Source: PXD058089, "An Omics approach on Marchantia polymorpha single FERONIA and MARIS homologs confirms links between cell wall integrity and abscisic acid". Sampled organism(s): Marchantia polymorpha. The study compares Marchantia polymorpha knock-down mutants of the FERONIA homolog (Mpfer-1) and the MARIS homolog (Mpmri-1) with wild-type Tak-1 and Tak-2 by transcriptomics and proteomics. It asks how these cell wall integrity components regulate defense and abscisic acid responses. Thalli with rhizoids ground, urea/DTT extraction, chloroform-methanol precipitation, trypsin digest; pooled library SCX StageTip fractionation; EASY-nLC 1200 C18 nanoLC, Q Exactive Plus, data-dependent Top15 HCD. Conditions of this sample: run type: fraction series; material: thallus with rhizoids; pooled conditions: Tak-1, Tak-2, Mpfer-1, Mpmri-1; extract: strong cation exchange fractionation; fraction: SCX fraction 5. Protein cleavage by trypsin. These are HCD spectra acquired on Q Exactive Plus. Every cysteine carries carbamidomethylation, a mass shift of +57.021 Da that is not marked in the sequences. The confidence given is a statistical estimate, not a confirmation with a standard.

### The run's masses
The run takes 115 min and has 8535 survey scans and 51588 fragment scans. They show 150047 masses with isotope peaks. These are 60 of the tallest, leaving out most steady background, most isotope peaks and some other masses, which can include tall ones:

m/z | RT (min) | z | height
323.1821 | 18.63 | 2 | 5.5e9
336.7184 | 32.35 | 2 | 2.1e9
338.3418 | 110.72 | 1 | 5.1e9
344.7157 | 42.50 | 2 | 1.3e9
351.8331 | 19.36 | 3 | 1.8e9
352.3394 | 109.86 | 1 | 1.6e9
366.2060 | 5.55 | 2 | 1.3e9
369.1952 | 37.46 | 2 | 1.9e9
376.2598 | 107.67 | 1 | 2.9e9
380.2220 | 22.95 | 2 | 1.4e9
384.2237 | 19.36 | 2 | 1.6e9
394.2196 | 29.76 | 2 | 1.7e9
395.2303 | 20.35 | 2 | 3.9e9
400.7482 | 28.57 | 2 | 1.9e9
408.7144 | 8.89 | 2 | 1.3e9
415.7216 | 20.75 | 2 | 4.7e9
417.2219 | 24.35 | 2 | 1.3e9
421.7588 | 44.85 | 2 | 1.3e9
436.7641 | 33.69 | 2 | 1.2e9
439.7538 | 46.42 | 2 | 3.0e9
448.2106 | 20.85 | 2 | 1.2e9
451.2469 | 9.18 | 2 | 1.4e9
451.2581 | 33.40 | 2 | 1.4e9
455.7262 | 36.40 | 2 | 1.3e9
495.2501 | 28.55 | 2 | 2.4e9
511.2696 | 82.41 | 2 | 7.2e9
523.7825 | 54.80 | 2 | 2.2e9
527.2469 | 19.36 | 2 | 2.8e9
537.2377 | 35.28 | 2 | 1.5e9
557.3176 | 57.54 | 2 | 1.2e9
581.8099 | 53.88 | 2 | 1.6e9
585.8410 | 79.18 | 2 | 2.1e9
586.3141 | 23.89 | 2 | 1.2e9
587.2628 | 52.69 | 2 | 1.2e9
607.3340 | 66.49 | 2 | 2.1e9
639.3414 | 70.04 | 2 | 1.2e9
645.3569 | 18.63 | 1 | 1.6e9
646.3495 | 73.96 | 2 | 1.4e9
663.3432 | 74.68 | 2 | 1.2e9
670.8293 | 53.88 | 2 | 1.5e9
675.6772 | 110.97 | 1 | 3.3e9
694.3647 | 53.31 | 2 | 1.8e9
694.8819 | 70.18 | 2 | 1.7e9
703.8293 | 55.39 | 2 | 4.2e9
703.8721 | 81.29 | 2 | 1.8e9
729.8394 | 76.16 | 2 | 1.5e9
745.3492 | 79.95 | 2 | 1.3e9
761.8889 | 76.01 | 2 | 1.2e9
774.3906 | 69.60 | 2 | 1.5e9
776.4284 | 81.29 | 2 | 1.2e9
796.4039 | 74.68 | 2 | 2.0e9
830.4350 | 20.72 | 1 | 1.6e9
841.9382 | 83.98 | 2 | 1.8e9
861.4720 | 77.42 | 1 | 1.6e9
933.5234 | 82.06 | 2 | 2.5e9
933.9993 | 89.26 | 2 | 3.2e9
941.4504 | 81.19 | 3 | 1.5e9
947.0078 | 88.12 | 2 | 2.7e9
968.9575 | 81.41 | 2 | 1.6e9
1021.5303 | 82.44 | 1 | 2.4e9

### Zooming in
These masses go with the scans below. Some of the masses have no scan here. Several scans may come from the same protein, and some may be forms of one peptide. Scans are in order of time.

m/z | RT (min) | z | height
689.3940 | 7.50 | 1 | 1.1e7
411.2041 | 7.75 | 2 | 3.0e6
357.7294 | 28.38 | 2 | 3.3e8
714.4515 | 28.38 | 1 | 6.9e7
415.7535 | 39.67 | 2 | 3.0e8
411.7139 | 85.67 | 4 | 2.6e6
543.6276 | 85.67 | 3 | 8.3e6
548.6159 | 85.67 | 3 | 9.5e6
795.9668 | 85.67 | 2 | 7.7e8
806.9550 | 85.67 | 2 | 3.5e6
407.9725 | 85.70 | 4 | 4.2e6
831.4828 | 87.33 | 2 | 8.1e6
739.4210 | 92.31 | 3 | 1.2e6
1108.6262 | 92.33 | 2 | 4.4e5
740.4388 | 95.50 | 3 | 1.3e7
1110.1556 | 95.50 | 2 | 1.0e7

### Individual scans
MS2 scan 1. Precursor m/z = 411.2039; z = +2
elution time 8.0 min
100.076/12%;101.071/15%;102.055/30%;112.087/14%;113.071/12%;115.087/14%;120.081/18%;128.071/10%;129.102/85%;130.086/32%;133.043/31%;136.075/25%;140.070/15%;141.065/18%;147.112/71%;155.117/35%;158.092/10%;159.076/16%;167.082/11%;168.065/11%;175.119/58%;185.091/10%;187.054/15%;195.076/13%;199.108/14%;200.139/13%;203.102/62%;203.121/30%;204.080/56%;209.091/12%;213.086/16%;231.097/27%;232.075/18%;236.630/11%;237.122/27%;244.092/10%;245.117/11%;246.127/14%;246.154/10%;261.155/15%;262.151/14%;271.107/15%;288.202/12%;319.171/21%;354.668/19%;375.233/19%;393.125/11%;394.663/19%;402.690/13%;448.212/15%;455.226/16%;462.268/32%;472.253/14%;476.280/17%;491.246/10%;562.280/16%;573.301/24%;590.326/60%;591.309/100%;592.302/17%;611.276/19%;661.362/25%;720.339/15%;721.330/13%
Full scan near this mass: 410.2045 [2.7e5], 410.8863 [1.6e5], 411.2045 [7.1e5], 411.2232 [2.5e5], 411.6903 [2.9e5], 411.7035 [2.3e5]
Candidate: TEESSIR
How sure: confident
Could also be: nothing close
Source protein: Malate dehydrogenase (AXG93_3384s1160, A0A176WH29)
Fragment ions: 102.055 is immonium E, 112.087 is immonium R-NH3, 158.092 is y1-NH3+, 175.119 is y1+, 203.102 is a2+, 213.086 is b2-H2O+, 231.097 is b2+, 288.202 is y2+, 375.233 is y3+, 402.690 is precursor-NH3++, 462.268 is y4+, 573.301 is y5-H2O+, 591.309 is y5+

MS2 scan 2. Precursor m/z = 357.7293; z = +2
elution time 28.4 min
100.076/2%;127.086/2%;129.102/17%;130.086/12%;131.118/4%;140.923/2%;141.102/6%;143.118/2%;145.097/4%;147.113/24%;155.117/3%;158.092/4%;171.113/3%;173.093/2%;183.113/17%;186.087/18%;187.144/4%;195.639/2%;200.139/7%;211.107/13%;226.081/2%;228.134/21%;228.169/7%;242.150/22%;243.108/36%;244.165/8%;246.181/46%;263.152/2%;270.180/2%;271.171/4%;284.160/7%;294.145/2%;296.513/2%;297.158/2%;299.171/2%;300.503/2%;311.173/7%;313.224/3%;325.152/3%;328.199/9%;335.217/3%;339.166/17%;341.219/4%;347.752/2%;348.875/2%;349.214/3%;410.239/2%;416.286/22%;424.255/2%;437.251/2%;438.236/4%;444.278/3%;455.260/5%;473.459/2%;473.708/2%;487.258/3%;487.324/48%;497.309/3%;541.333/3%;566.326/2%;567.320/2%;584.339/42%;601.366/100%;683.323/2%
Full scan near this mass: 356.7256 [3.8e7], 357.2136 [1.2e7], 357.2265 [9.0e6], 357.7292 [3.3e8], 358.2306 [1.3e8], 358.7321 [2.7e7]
Candidate: INAGIVK
How sure: probable
Could also be: nothing close
Source protein: Malate dehydrogenase (AXG93_3384s1160, A0A176WH29)
Fragment ions: 129.102 is y1-H2O+, 130.086 is y1-NH3+, 143.118 is internal GI-CO, 147.113 is y1+, 158.092 is internal NA-CO, 171.113 is internal GI, 186.087 is internal NA, 200.139 is a2+, 211.107 is b2-NH3+, 228.134 is b2+, 228.169 is y2-H2O+, 242.150 is internal AGI, 243.108 is internal NAG, 244.165 is y5++, 246.181 is y2+, 270.180 is internal GIV, 299.171 is b3+, 339.166 is b4-NH3+, 341.219 is internal AGIV, 349.214 is precursor-NH3++, 416.286 is y4+, 487.324 is y5+, 584.339 is y6-NH3+, 601.366 is y6+

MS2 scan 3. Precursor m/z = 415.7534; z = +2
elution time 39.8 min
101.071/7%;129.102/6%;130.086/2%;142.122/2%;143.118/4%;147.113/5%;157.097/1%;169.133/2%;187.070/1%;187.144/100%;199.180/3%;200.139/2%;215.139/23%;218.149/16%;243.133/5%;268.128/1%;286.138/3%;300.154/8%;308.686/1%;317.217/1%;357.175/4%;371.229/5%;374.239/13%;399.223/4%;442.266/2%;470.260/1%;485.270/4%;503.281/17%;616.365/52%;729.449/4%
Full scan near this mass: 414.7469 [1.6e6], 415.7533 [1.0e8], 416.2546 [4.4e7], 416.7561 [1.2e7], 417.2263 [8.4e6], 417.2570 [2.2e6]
Candidate: TLIEGVAK
How sure: confident
Could also be: nothing close
Source protein: Malate dehydrogenase (AXG93_3384s1160, A0A176WH29)
Fragment ions: 129.102 is y1-H2O+, 130.086 is y1-NH3+, 147.113 is y1+, 157.097 is internal GV, 187.070 is internal EG, 187.144 is a2+, 200.139 is y2-H2O+, 215.139 is b2+, 218.149 is y2+, 243.133 is internal IE, 268.128 is internal EGV-H2O, 286.138 is internal EGV, 300.154 is internal IEG, 308.686 is y6++, 317.217 is y3+, 357.175 is internal EGVA, 374.239 is y4+, 399.223 is internal IEGV, 485.270 is y5-H2O+, 503.281 is y5+, 616.365 is y6+, 729.449 is y7+

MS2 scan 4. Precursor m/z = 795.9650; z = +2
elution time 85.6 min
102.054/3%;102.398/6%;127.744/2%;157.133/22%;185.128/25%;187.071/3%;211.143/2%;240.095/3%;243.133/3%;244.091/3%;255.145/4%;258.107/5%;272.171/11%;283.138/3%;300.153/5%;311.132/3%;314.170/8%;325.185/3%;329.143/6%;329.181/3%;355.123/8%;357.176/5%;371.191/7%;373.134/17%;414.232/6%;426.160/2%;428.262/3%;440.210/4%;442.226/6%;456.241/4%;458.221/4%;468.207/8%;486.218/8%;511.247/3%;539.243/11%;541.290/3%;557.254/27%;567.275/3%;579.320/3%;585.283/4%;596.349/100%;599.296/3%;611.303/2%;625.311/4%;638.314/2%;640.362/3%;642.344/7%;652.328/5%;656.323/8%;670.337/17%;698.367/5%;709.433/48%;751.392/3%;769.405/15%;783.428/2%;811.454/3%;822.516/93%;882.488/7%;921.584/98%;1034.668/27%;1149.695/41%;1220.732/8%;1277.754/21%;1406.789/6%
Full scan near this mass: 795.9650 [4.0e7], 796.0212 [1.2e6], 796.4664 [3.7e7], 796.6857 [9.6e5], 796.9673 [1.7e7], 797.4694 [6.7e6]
Candidate: ALEGADIVIIPAGVPR
How sure: possible
Could also be: ALEGADLVIIPAGVPR (possible)
I/L variants: identical fragment masses.
Source protein: Malate dehydrogenase (AXG93_3384s1160, A0A176WH29)
Fragment ions, assuming the first: 102.054 is immonium E, 157.133 is a2+, 185.128 is b2+, 187.071 is internal EG, 211.143 is internal IP, 240.095 is internal EGA-H2O, 243.133 is internal LE, 244.091 is internal GAD, 255.145 is y2-NH3+, 258.107 is internal EGA, 272.171 is y2+, 300.153 is internal LEG, 314.170 is b3+, 325.185 is internal PAGV, 357.176 is internal GADI, 371.191 is b4+, 373.134 is internal EGAD, 414.232 is a5+, 428.262 is y4+, 442.226 is b5+, 539.243 is b6-H2O+, 557.254 is b6+, 579.320 is y6-NH3+, 596.349 is y6+, 642.344 is a7+, 652.328 is b7-H2O+, 670.337 is b7+, 709.433 is y7+, 751.392 is b8-H2O+, 769.405 is b8+, 822.516 is y8+, 882.488 is b9+, 921.584 is y9+, 1034.668 is y10+, 1149.695 is y11+, 1220.732 is y12+, 1277.754 is y13+, 1406.789 is y14+

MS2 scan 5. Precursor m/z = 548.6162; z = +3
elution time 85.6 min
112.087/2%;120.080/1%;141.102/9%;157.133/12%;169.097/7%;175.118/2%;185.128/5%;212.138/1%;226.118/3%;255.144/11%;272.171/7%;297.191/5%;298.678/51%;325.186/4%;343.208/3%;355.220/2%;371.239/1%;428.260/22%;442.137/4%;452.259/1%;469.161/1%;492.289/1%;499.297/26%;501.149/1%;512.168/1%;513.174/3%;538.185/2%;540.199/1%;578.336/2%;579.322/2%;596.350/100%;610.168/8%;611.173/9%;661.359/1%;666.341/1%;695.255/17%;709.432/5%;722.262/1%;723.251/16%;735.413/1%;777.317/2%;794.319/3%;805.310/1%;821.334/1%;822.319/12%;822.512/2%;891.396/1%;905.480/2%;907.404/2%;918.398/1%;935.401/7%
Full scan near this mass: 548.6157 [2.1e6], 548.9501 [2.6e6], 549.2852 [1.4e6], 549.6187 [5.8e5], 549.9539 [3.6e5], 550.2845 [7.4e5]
Candidate: ALEGADIVIIPAGVPR + an iron(III) ion in place of three protons (+52.911 Da) (site open)
How sure: possible
Could also be: ALEGADLVIIPAGVPR, carrying an iron(III) ion in place of three protons (+52.911 Da) at an undetermined site (possible)
I/L variants: identical fragment masses.
Source protein: Malate dehydrogenase (AXG93_3384s1160, A0A176WH29)
Fragment ions, assuming the first: 112.087 is immonium R-NH3, 141.102 is internal PA-CO, 157.133 is a2+, 169.097 is internal PA, 175.118 is y1+, 185.128 is b2+, 226.118 is internal PAG, 255.144 is y2-NH3+, 272.171 is y2+, 298.678 is y6++, 325.186 is internal PAGV, 355.220 is y7++, 371.239 is y3+, 428.260 is y4+, 499.297 is y5+, 579.322 is y6-NH3+, 596.350 is y6+, 610.168 is b6+, 695.255 is a7+, 709.432 is y7+, 723.251 is b7+, 794.319 is a8+, 822.319 is b8+, 822.512 is y8+, 907.404 is a9+, 935.401 is b9+

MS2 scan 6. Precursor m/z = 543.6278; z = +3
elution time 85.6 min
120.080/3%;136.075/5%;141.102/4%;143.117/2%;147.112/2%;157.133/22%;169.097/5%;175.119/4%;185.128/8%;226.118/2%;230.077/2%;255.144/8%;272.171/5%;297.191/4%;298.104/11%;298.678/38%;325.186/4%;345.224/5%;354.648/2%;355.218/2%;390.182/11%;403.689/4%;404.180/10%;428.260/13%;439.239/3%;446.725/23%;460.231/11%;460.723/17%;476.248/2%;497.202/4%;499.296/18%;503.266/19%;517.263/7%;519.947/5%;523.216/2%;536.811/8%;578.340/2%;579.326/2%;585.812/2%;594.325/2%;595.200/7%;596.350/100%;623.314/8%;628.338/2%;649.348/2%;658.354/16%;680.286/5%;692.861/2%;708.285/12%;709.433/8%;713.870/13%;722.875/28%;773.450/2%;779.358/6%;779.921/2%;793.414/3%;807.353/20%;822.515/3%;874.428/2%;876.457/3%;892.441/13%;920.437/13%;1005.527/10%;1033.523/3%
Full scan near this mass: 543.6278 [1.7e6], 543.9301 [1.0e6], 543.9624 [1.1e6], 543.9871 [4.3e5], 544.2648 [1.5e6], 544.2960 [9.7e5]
Candidate: ALEGADIVIIPAGVPR with a calcium ion in place of two protons (+37.947 Da) (unlocalised)
How sure: possible
Could also be: ALEGADLVIIPAGVPR + a calcium ion in place of two protons (+37.947 Da) (site open) (possible)
I/L variants: identical fragment masses.
Source protein: Malate dehydrogenase (AXG93_3384s1160, A0A176WH29)
Fragment ions, assuming the first: 141.102 is internal PA-CO, 157.133 is a2+, 169.097 is internal PA, 175.119 is y1+, 185.128 is b2+, 226.118 is internal PAG, 255.144 is y2-NH3+, 272.171 is y2+, 298.678 is y6++, 325.186 is internal PAGV, 355.218 is y7++, 428.260 is y4+, 439.239 is y13+++, 499.296 is y5+, 519.947 is y15+++, 579.326 is y6-NH3+, 585.812 is y11-NH3++, 594.325 is y11++, 595.200 is b6+, 596.350 is y6+, 649.348 is y13-H2O++, 658.354 is y13++, 680.286 is a7+, 708.285 is b7+, 709.433 is y7+, 713.870 is y14-H2O++, 722.875 is y14++, 779.358 is a8+, 807.353 is b8+, 822.515 is y8+, 892.441 is a9+, 920.437 is b9+, 1005.527 is a10+, 1033.523 is b10+

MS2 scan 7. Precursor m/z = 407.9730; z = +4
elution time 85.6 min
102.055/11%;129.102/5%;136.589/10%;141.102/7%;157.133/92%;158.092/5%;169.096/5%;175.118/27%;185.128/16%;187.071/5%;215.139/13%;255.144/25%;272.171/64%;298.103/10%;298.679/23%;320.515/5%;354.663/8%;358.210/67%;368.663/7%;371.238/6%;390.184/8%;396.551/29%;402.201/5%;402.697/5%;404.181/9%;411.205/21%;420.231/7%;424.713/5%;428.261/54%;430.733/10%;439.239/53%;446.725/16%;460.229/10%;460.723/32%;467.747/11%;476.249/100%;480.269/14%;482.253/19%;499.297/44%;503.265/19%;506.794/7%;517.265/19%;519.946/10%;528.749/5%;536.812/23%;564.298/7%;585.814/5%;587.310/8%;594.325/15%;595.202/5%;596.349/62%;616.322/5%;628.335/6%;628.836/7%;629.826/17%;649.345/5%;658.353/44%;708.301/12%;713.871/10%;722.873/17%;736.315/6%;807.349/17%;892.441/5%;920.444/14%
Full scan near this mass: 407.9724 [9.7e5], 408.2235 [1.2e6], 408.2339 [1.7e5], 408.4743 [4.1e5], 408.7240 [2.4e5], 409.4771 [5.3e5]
Candidate: ALEGADIVIIPAGVPR with a calcium ion in place of two protons (+37.947 Da); the site is not settled
How sure: possible
Could also be: ALEGADLVIIPAGVPR and a calcium ion in place of two protons (+37.947 Da), position not fixed by the fragments (possible)
I/L variants: identical fragment masses.
Source protein: Malate dehydrogenase (AXG93_3384s1160, A0A176WH29)
Fragment ions, assuming the first: 102.055 is immonium E, 136.589 is y2++, 141.102 is internal PA-CO, 157.133 is a2+, 158.092 is y1-NH3+, 169.096 is internal PA, 175.118 is y1+, 185.128 is b2+, 187.071 is internal EG, 255.144 is y2-NH3+, 272.171 is y2+, 298.679 is y6++, 371.238 is y3+, 428.261 is y4+, 499.297 is y5+, 585.814 is y11-NH3++, 594.325 is y11++, 595.202 is b6+, 596.349 is y6+, 649.345 is y13-H2O++, 658.353 is y13++, 713.871 is y14-H2O++, 722.873 is y14++, 807.349 is b8+, 892.441 is a9+, 920.444 is b9+

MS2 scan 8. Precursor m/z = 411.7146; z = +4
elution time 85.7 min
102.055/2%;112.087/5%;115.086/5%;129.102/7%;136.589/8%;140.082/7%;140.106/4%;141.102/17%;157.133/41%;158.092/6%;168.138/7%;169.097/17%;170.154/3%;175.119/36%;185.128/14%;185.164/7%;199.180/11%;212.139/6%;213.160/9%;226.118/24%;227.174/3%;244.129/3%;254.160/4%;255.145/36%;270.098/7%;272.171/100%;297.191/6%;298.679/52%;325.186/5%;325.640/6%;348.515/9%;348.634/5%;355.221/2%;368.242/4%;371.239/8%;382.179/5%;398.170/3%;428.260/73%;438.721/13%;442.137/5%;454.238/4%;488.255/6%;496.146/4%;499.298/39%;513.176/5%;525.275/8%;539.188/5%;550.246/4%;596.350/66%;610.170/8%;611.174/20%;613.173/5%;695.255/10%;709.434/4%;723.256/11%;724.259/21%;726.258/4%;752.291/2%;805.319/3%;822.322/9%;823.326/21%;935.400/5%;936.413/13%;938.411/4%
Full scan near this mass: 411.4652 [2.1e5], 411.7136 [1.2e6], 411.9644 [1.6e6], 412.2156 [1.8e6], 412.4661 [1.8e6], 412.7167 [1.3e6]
Candidate: ALEGADIVIIPAGVPR with an iron(III) ion in place of three protons (+52.911 Da); the site is not settled
How sure: possible
Could also be: ALEGADLVIIPAGVPR and an iron(III) ion in place of three protons (+52.911 Da), position not fixed by the fragments (possible)
I/L variants: identical fragment masses.
Source protein: Malate dehydrogenase (AXG93_3384s1160, A0A176WH29)
Fragment ions, assuming the first: 112.087 is immonium R-NH3, 136.589 is y2++, 141.102 is internal PA-CO, 157.133 is a2+, 158.092 is y1-NH3+, 169.097 is internal PA, 175.119 is y1+, 185.128 is b2+, 185.164 is internal IV-CO, 199.180 is internal II-CO, 213.160 is internal IV, 226.118 is internal PAG, 227.174 is internal II, 254.160 is y2-H2O+, 255.145 is y2-NH3+, 272.171 is y2+, 298.679 is y6++, 325.186 is internal PAGV, 355.221 is y7++, 371.239 is y3+, 428.260 is y4+, 499.298 is y5+, 596.350 is y6+, 610.170 is b6+, 695.255 is a7+, 709.434 is y7+, 723.256 is b7+, 822.322 is b8+, 935.400 is b9+

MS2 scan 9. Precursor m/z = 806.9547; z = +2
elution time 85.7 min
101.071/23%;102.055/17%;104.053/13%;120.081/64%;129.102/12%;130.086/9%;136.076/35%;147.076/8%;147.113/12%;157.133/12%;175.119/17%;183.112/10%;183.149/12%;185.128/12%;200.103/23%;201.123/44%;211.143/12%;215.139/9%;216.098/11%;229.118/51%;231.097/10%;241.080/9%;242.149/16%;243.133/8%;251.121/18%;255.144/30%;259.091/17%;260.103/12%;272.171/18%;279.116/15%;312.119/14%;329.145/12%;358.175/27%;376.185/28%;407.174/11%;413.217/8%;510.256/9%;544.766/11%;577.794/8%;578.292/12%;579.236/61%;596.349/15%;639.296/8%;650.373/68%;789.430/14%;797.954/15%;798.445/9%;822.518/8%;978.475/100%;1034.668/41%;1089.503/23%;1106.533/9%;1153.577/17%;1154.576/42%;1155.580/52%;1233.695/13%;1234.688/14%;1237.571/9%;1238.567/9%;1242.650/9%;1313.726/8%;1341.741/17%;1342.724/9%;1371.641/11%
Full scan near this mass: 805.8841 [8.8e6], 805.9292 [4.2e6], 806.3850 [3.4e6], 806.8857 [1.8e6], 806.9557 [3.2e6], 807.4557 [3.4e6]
Candidate: ALEGADIVIIPAGVPR, carrying a sodium ion in place of a proton (+21.982 Da) at an undetermined site
How sure: unlikely
Could also be: ALEGADLVIIPAGVPR and a sodium ion in place of a proton (+21.982 Da), position not fixed by the fragments (unlikely)
I/L variants: identical fragment masses.
Source protein: Malate dehydrogenase (AXG93_3384s1160, A0A176WH29), if the peptide is right
Fragment ions, assuming the first: 157.133 is a2+, 175.119 is y1+, 185.128 is b2+, 255.144 is y2-NH3+, 272.171 is y2+, 579.236 is b6+, 596.349 is y6+, 797.954 is precursor-H2O++, 798.445 is precursor-NH3++, 822.518 is y8+, 1034.668 is y10+, 1341.741 is b14+

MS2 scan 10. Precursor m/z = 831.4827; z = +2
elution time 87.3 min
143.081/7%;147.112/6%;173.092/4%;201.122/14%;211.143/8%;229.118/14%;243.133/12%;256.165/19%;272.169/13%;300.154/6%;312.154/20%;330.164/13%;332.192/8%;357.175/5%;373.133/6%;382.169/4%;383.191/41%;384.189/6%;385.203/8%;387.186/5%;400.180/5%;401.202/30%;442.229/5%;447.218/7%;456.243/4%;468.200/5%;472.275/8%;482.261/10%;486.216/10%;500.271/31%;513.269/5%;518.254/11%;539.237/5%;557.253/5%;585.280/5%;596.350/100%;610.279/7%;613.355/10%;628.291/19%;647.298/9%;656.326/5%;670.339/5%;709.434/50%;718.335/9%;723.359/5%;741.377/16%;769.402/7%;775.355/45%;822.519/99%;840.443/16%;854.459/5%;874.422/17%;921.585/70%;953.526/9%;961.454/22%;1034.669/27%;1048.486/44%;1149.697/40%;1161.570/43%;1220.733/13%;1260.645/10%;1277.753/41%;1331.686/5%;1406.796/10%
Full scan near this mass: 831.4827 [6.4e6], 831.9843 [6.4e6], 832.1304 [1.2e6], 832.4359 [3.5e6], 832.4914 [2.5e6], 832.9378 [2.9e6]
Candidate: AALEGADLVIIPAGVPR
How sure: confident
Could also be: nothing close
Source protein: Malate dehydrogenase (AXG93_3384s1160, A0A176WH29)
Fragment ions: 143.081 is b2+, 201.122 is internal DL-CO, 211.143 is internal IP, 229.118 is internal DL, 243.133 is internal LE, 256.165 is b3+, 272.169 is y2+, 300.154 is internal LEG, 357.175 is internal GADL, 373.133 is internal EGAD, 385.203 is b4+, 442.229 is b5+, 513.269 is b6+, 596.350 is y6+, 610.279 is b7-H2O+, 628.291 is b7+, 709.434 is y7+, 723.359 is b8-H2O+, 741.377 is b8+, 822.519 is y8+, 840.443 is b9+, 921.585 is y9+, 953.526 is b10+, 1034.669 is y10+, 1149.697 is y11+, 1220.733 is y12+, 1277.753 is y13+, 1406.796 is y14+

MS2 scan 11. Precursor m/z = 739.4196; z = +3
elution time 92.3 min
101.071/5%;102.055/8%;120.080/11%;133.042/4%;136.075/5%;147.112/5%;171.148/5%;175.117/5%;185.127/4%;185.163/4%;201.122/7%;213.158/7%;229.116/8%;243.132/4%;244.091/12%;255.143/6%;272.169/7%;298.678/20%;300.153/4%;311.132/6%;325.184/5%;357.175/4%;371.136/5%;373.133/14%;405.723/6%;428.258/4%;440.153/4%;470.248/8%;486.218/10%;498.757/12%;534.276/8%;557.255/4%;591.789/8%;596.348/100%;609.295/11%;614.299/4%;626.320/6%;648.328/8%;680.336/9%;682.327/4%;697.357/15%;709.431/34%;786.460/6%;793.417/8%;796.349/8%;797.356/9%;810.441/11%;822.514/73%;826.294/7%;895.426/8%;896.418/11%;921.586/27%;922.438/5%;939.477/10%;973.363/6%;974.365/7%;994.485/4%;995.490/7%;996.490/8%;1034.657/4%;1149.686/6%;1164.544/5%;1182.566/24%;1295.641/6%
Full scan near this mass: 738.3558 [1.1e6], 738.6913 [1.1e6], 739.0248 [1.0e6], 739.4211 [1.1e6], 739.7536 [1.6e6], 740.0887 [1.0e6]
Against scan 10, this peptide measures about 554.29 Da heavier. Recurring here: scan 10's y2+, y6+, y7+, y8+, y9+, y10+ and y11+. Moved by the same mass: that scan's b2+ to 697.357 (b7+ here), b3+ to 810.441 (b8+ here), b4+ to 939.477 (b9+ here), b7+ to 1182.566 (b12+ here), b8+ to 1295.641 (b13+ here).
Candidate: QAQLNAALEGADLVIIPAGVPR
How sure: confident
Could also be: nothing close
Source protein: Malate dehydrogenase (AXG93_3384s1160, A0A176WH29)
Fragment ions: 101.071 is a1+, 102.055 is immonium E, 175.117 is y1+, 185.127 is internal AL, 185.163 is internal LV-CO, 201.122 is internal DL-CO, 213.158 is internal LV, 229.116 is internal DL, 243.132 is internal LE, 244.091 is internal GAD, 255.143 is y2-NH3+, 272.169 is y2+, 298.678 is y6++, 300.153 is internal LEG, 311.132 is b3-NH3+, 325.184 is internal PAGV, 357.175 is internal GADL, 373.133 is internal EGAD, 428.258 is y4+, 596.348 is y6+, 609.295 is b6-NH3+, 626.320 is b6+, 680.336 is b7-NH3+, 697.357 is b7+, 709.431 is y7+, 793.417 is b8-NH3+, 810.441 is b8+, 822.514 is y8+, 921.586 is y9+, 939.477 is b9+, 1034.657 is y10+, 1149.686 is y11+, 1164.544 is b12-H2O+, 1182.566 is b12+, 1295.641 is b13+

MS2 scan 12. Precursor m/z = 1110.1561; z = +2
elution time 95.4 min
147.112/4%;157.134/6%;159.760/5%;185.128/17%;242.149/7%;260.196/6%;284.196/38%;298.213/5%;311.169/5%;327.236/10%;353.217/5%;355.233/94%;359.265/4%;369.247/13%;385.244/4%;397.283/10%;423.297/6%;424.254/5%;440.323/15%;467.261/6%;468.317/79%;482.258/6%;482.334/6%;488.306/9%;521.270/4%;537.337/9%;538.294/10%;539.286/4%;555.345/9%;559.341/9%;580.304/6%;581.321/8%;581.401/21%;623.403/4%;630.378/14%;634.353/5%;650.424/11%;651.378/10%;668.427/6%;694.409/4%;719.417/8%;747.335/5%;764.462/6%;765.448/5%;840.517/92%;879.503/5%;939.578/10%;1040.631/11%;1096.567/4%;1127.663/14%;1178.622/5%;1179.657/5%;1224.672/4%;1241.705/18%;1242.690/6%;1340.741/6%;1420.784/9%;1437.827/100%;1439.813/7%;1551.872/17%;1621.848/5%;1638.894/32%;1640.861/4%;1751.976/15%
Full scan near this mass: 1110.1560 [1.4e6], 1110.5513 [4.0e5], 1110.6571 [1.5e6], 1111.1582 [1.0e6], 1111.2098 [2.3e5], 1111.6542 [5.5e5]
Candidate: AIVAIISNPVNSTVPIAAEVLK
How sure: confident
Could also be: nothing close
Source protein: Malate dehydrogenase (AXG93_3384s1160, A0A176WH29)
Fragment ions: 147.112 is y1+, 157.134 is a2+, 185.128 is b2+, 260.196 is y2+, 284.196 is b3+, 298.213 is internal AII, 311.169 is internal NPV, 327.236 is a4+, 353.217 is internal PIAA, 355.233 is b4+, 359.265 is y3+, 385.244 is internal AIIS, 397.283 is internal IVAI, 440.323 is a5+, 468.317 is b5+, 482.258 is internal PIAAE, 488.306 is y4+, 559.341 is y5+, 581.401 is b6+, 630.378 is y6+, 650.424 is b7-H2O+, 668.427 is b7+, 719.417 is y14++, 764.462 is b8-H2O+, 765.448 is b8-NH3+, 840.517 is y8+, 939.578 is y9+, 1040.631 is y10+, 1127.663 is y11+, 1179.657 is b12+, 1224.672 is y12-NH3+, 1241.705 is y12+, 1420.784 is y14-NH3+, 1437.827 is y14+, 1551.872 is y15+, 1638.894 is y16+, 1751.976 is y17+

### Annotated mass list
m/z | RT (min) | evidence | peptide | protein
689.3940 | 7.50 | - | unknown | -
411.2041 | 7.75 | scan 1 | TEESSIR | Malate dehydrogenase (A0A176WH29)
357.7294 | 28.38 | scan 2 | INAGIVK | Malate dehydrogenase (A0A176WH29)
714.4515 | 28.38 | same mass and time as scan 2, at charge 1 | INAGIVK | Malate dehydrogenase (A0A176WH29)
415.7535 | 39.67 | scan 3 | TLIEGVAK | Malate dehydrogenase (A0A176WH29)
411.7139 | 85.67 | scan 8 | ALEGADIVIIPAGVPR, carrying an iron(III) ion in place of three protons (+52.911 Da) at an undetermined site (I or L uncertain) | Malate dehydrogenase (A0A176WH29)
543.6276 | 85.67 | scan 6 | ALEGADIVIIPAGVPR and a calcium ion in place of two protons (+37.947 Da), position not fixed by the fragments (I or L uncertain) | Malate dehydrogenase (A0A176WH29)
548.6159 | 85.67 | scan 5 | ALEGADIVIIPAGVPR + an iron(III) ion in place of three protons (+52.911 Da) (site open) (I or L uncertain) | Malate dehydrogenase (A0A176WH29)
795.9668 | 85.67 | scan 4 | ALEGADIVIIPAGVPR (I or L uncertain) | Malate dehydrogenase (A0A176WH29)
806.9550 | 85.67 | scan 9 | ALEGADIVIIPAGVPR plus a sodium ion in place of a proton (+21.982 Da), site not determined (only a guess) | Malate dehydrogenase (A0A176WH29), if the peptide is right
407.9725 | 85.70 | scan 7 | ALEGADIVIIPAGVPR plus a calcium ion in place of two protons (+37.947 Da), site not determined (I or L uncertain) | Malate dehydrogenase (A0A176WH29)
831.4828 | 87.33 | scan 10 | AALEGADLVIIPAGVPR | Malate dehydrogenase (A0A176WH29)
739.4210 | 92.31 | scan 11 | QAQLNAALEGADLVIIPAGVPR | Malate dehydrogenase (A0A176WH29)
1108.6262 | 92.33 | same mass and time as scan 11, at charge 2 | QAQLNAALEGADLVIIPAGVPR | Malate dehydrogenase (A0A176WH29)
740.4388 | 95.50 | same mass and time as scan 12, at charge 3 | AIVAIISNPVNSTVPIAAEVLK | Malate dehydrogenase (A0A176WH29)
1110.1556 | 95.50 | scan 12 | AIVAIISNPVNSTVPIAAEVLK | Malate dehydrogenase (A0A176WH29)

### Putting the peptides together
- Scans 1, 2, 3, 4, 5, 6, 7, 8, 10, 11 and 12: 7 peptides of Malate dehydrogenase (AXG93_3384s1160, A0A176WH29). These scans cover residues 20-26, 97-118, 130-144 and 149-170 of its 353 residues. Scan 9 may belong here too.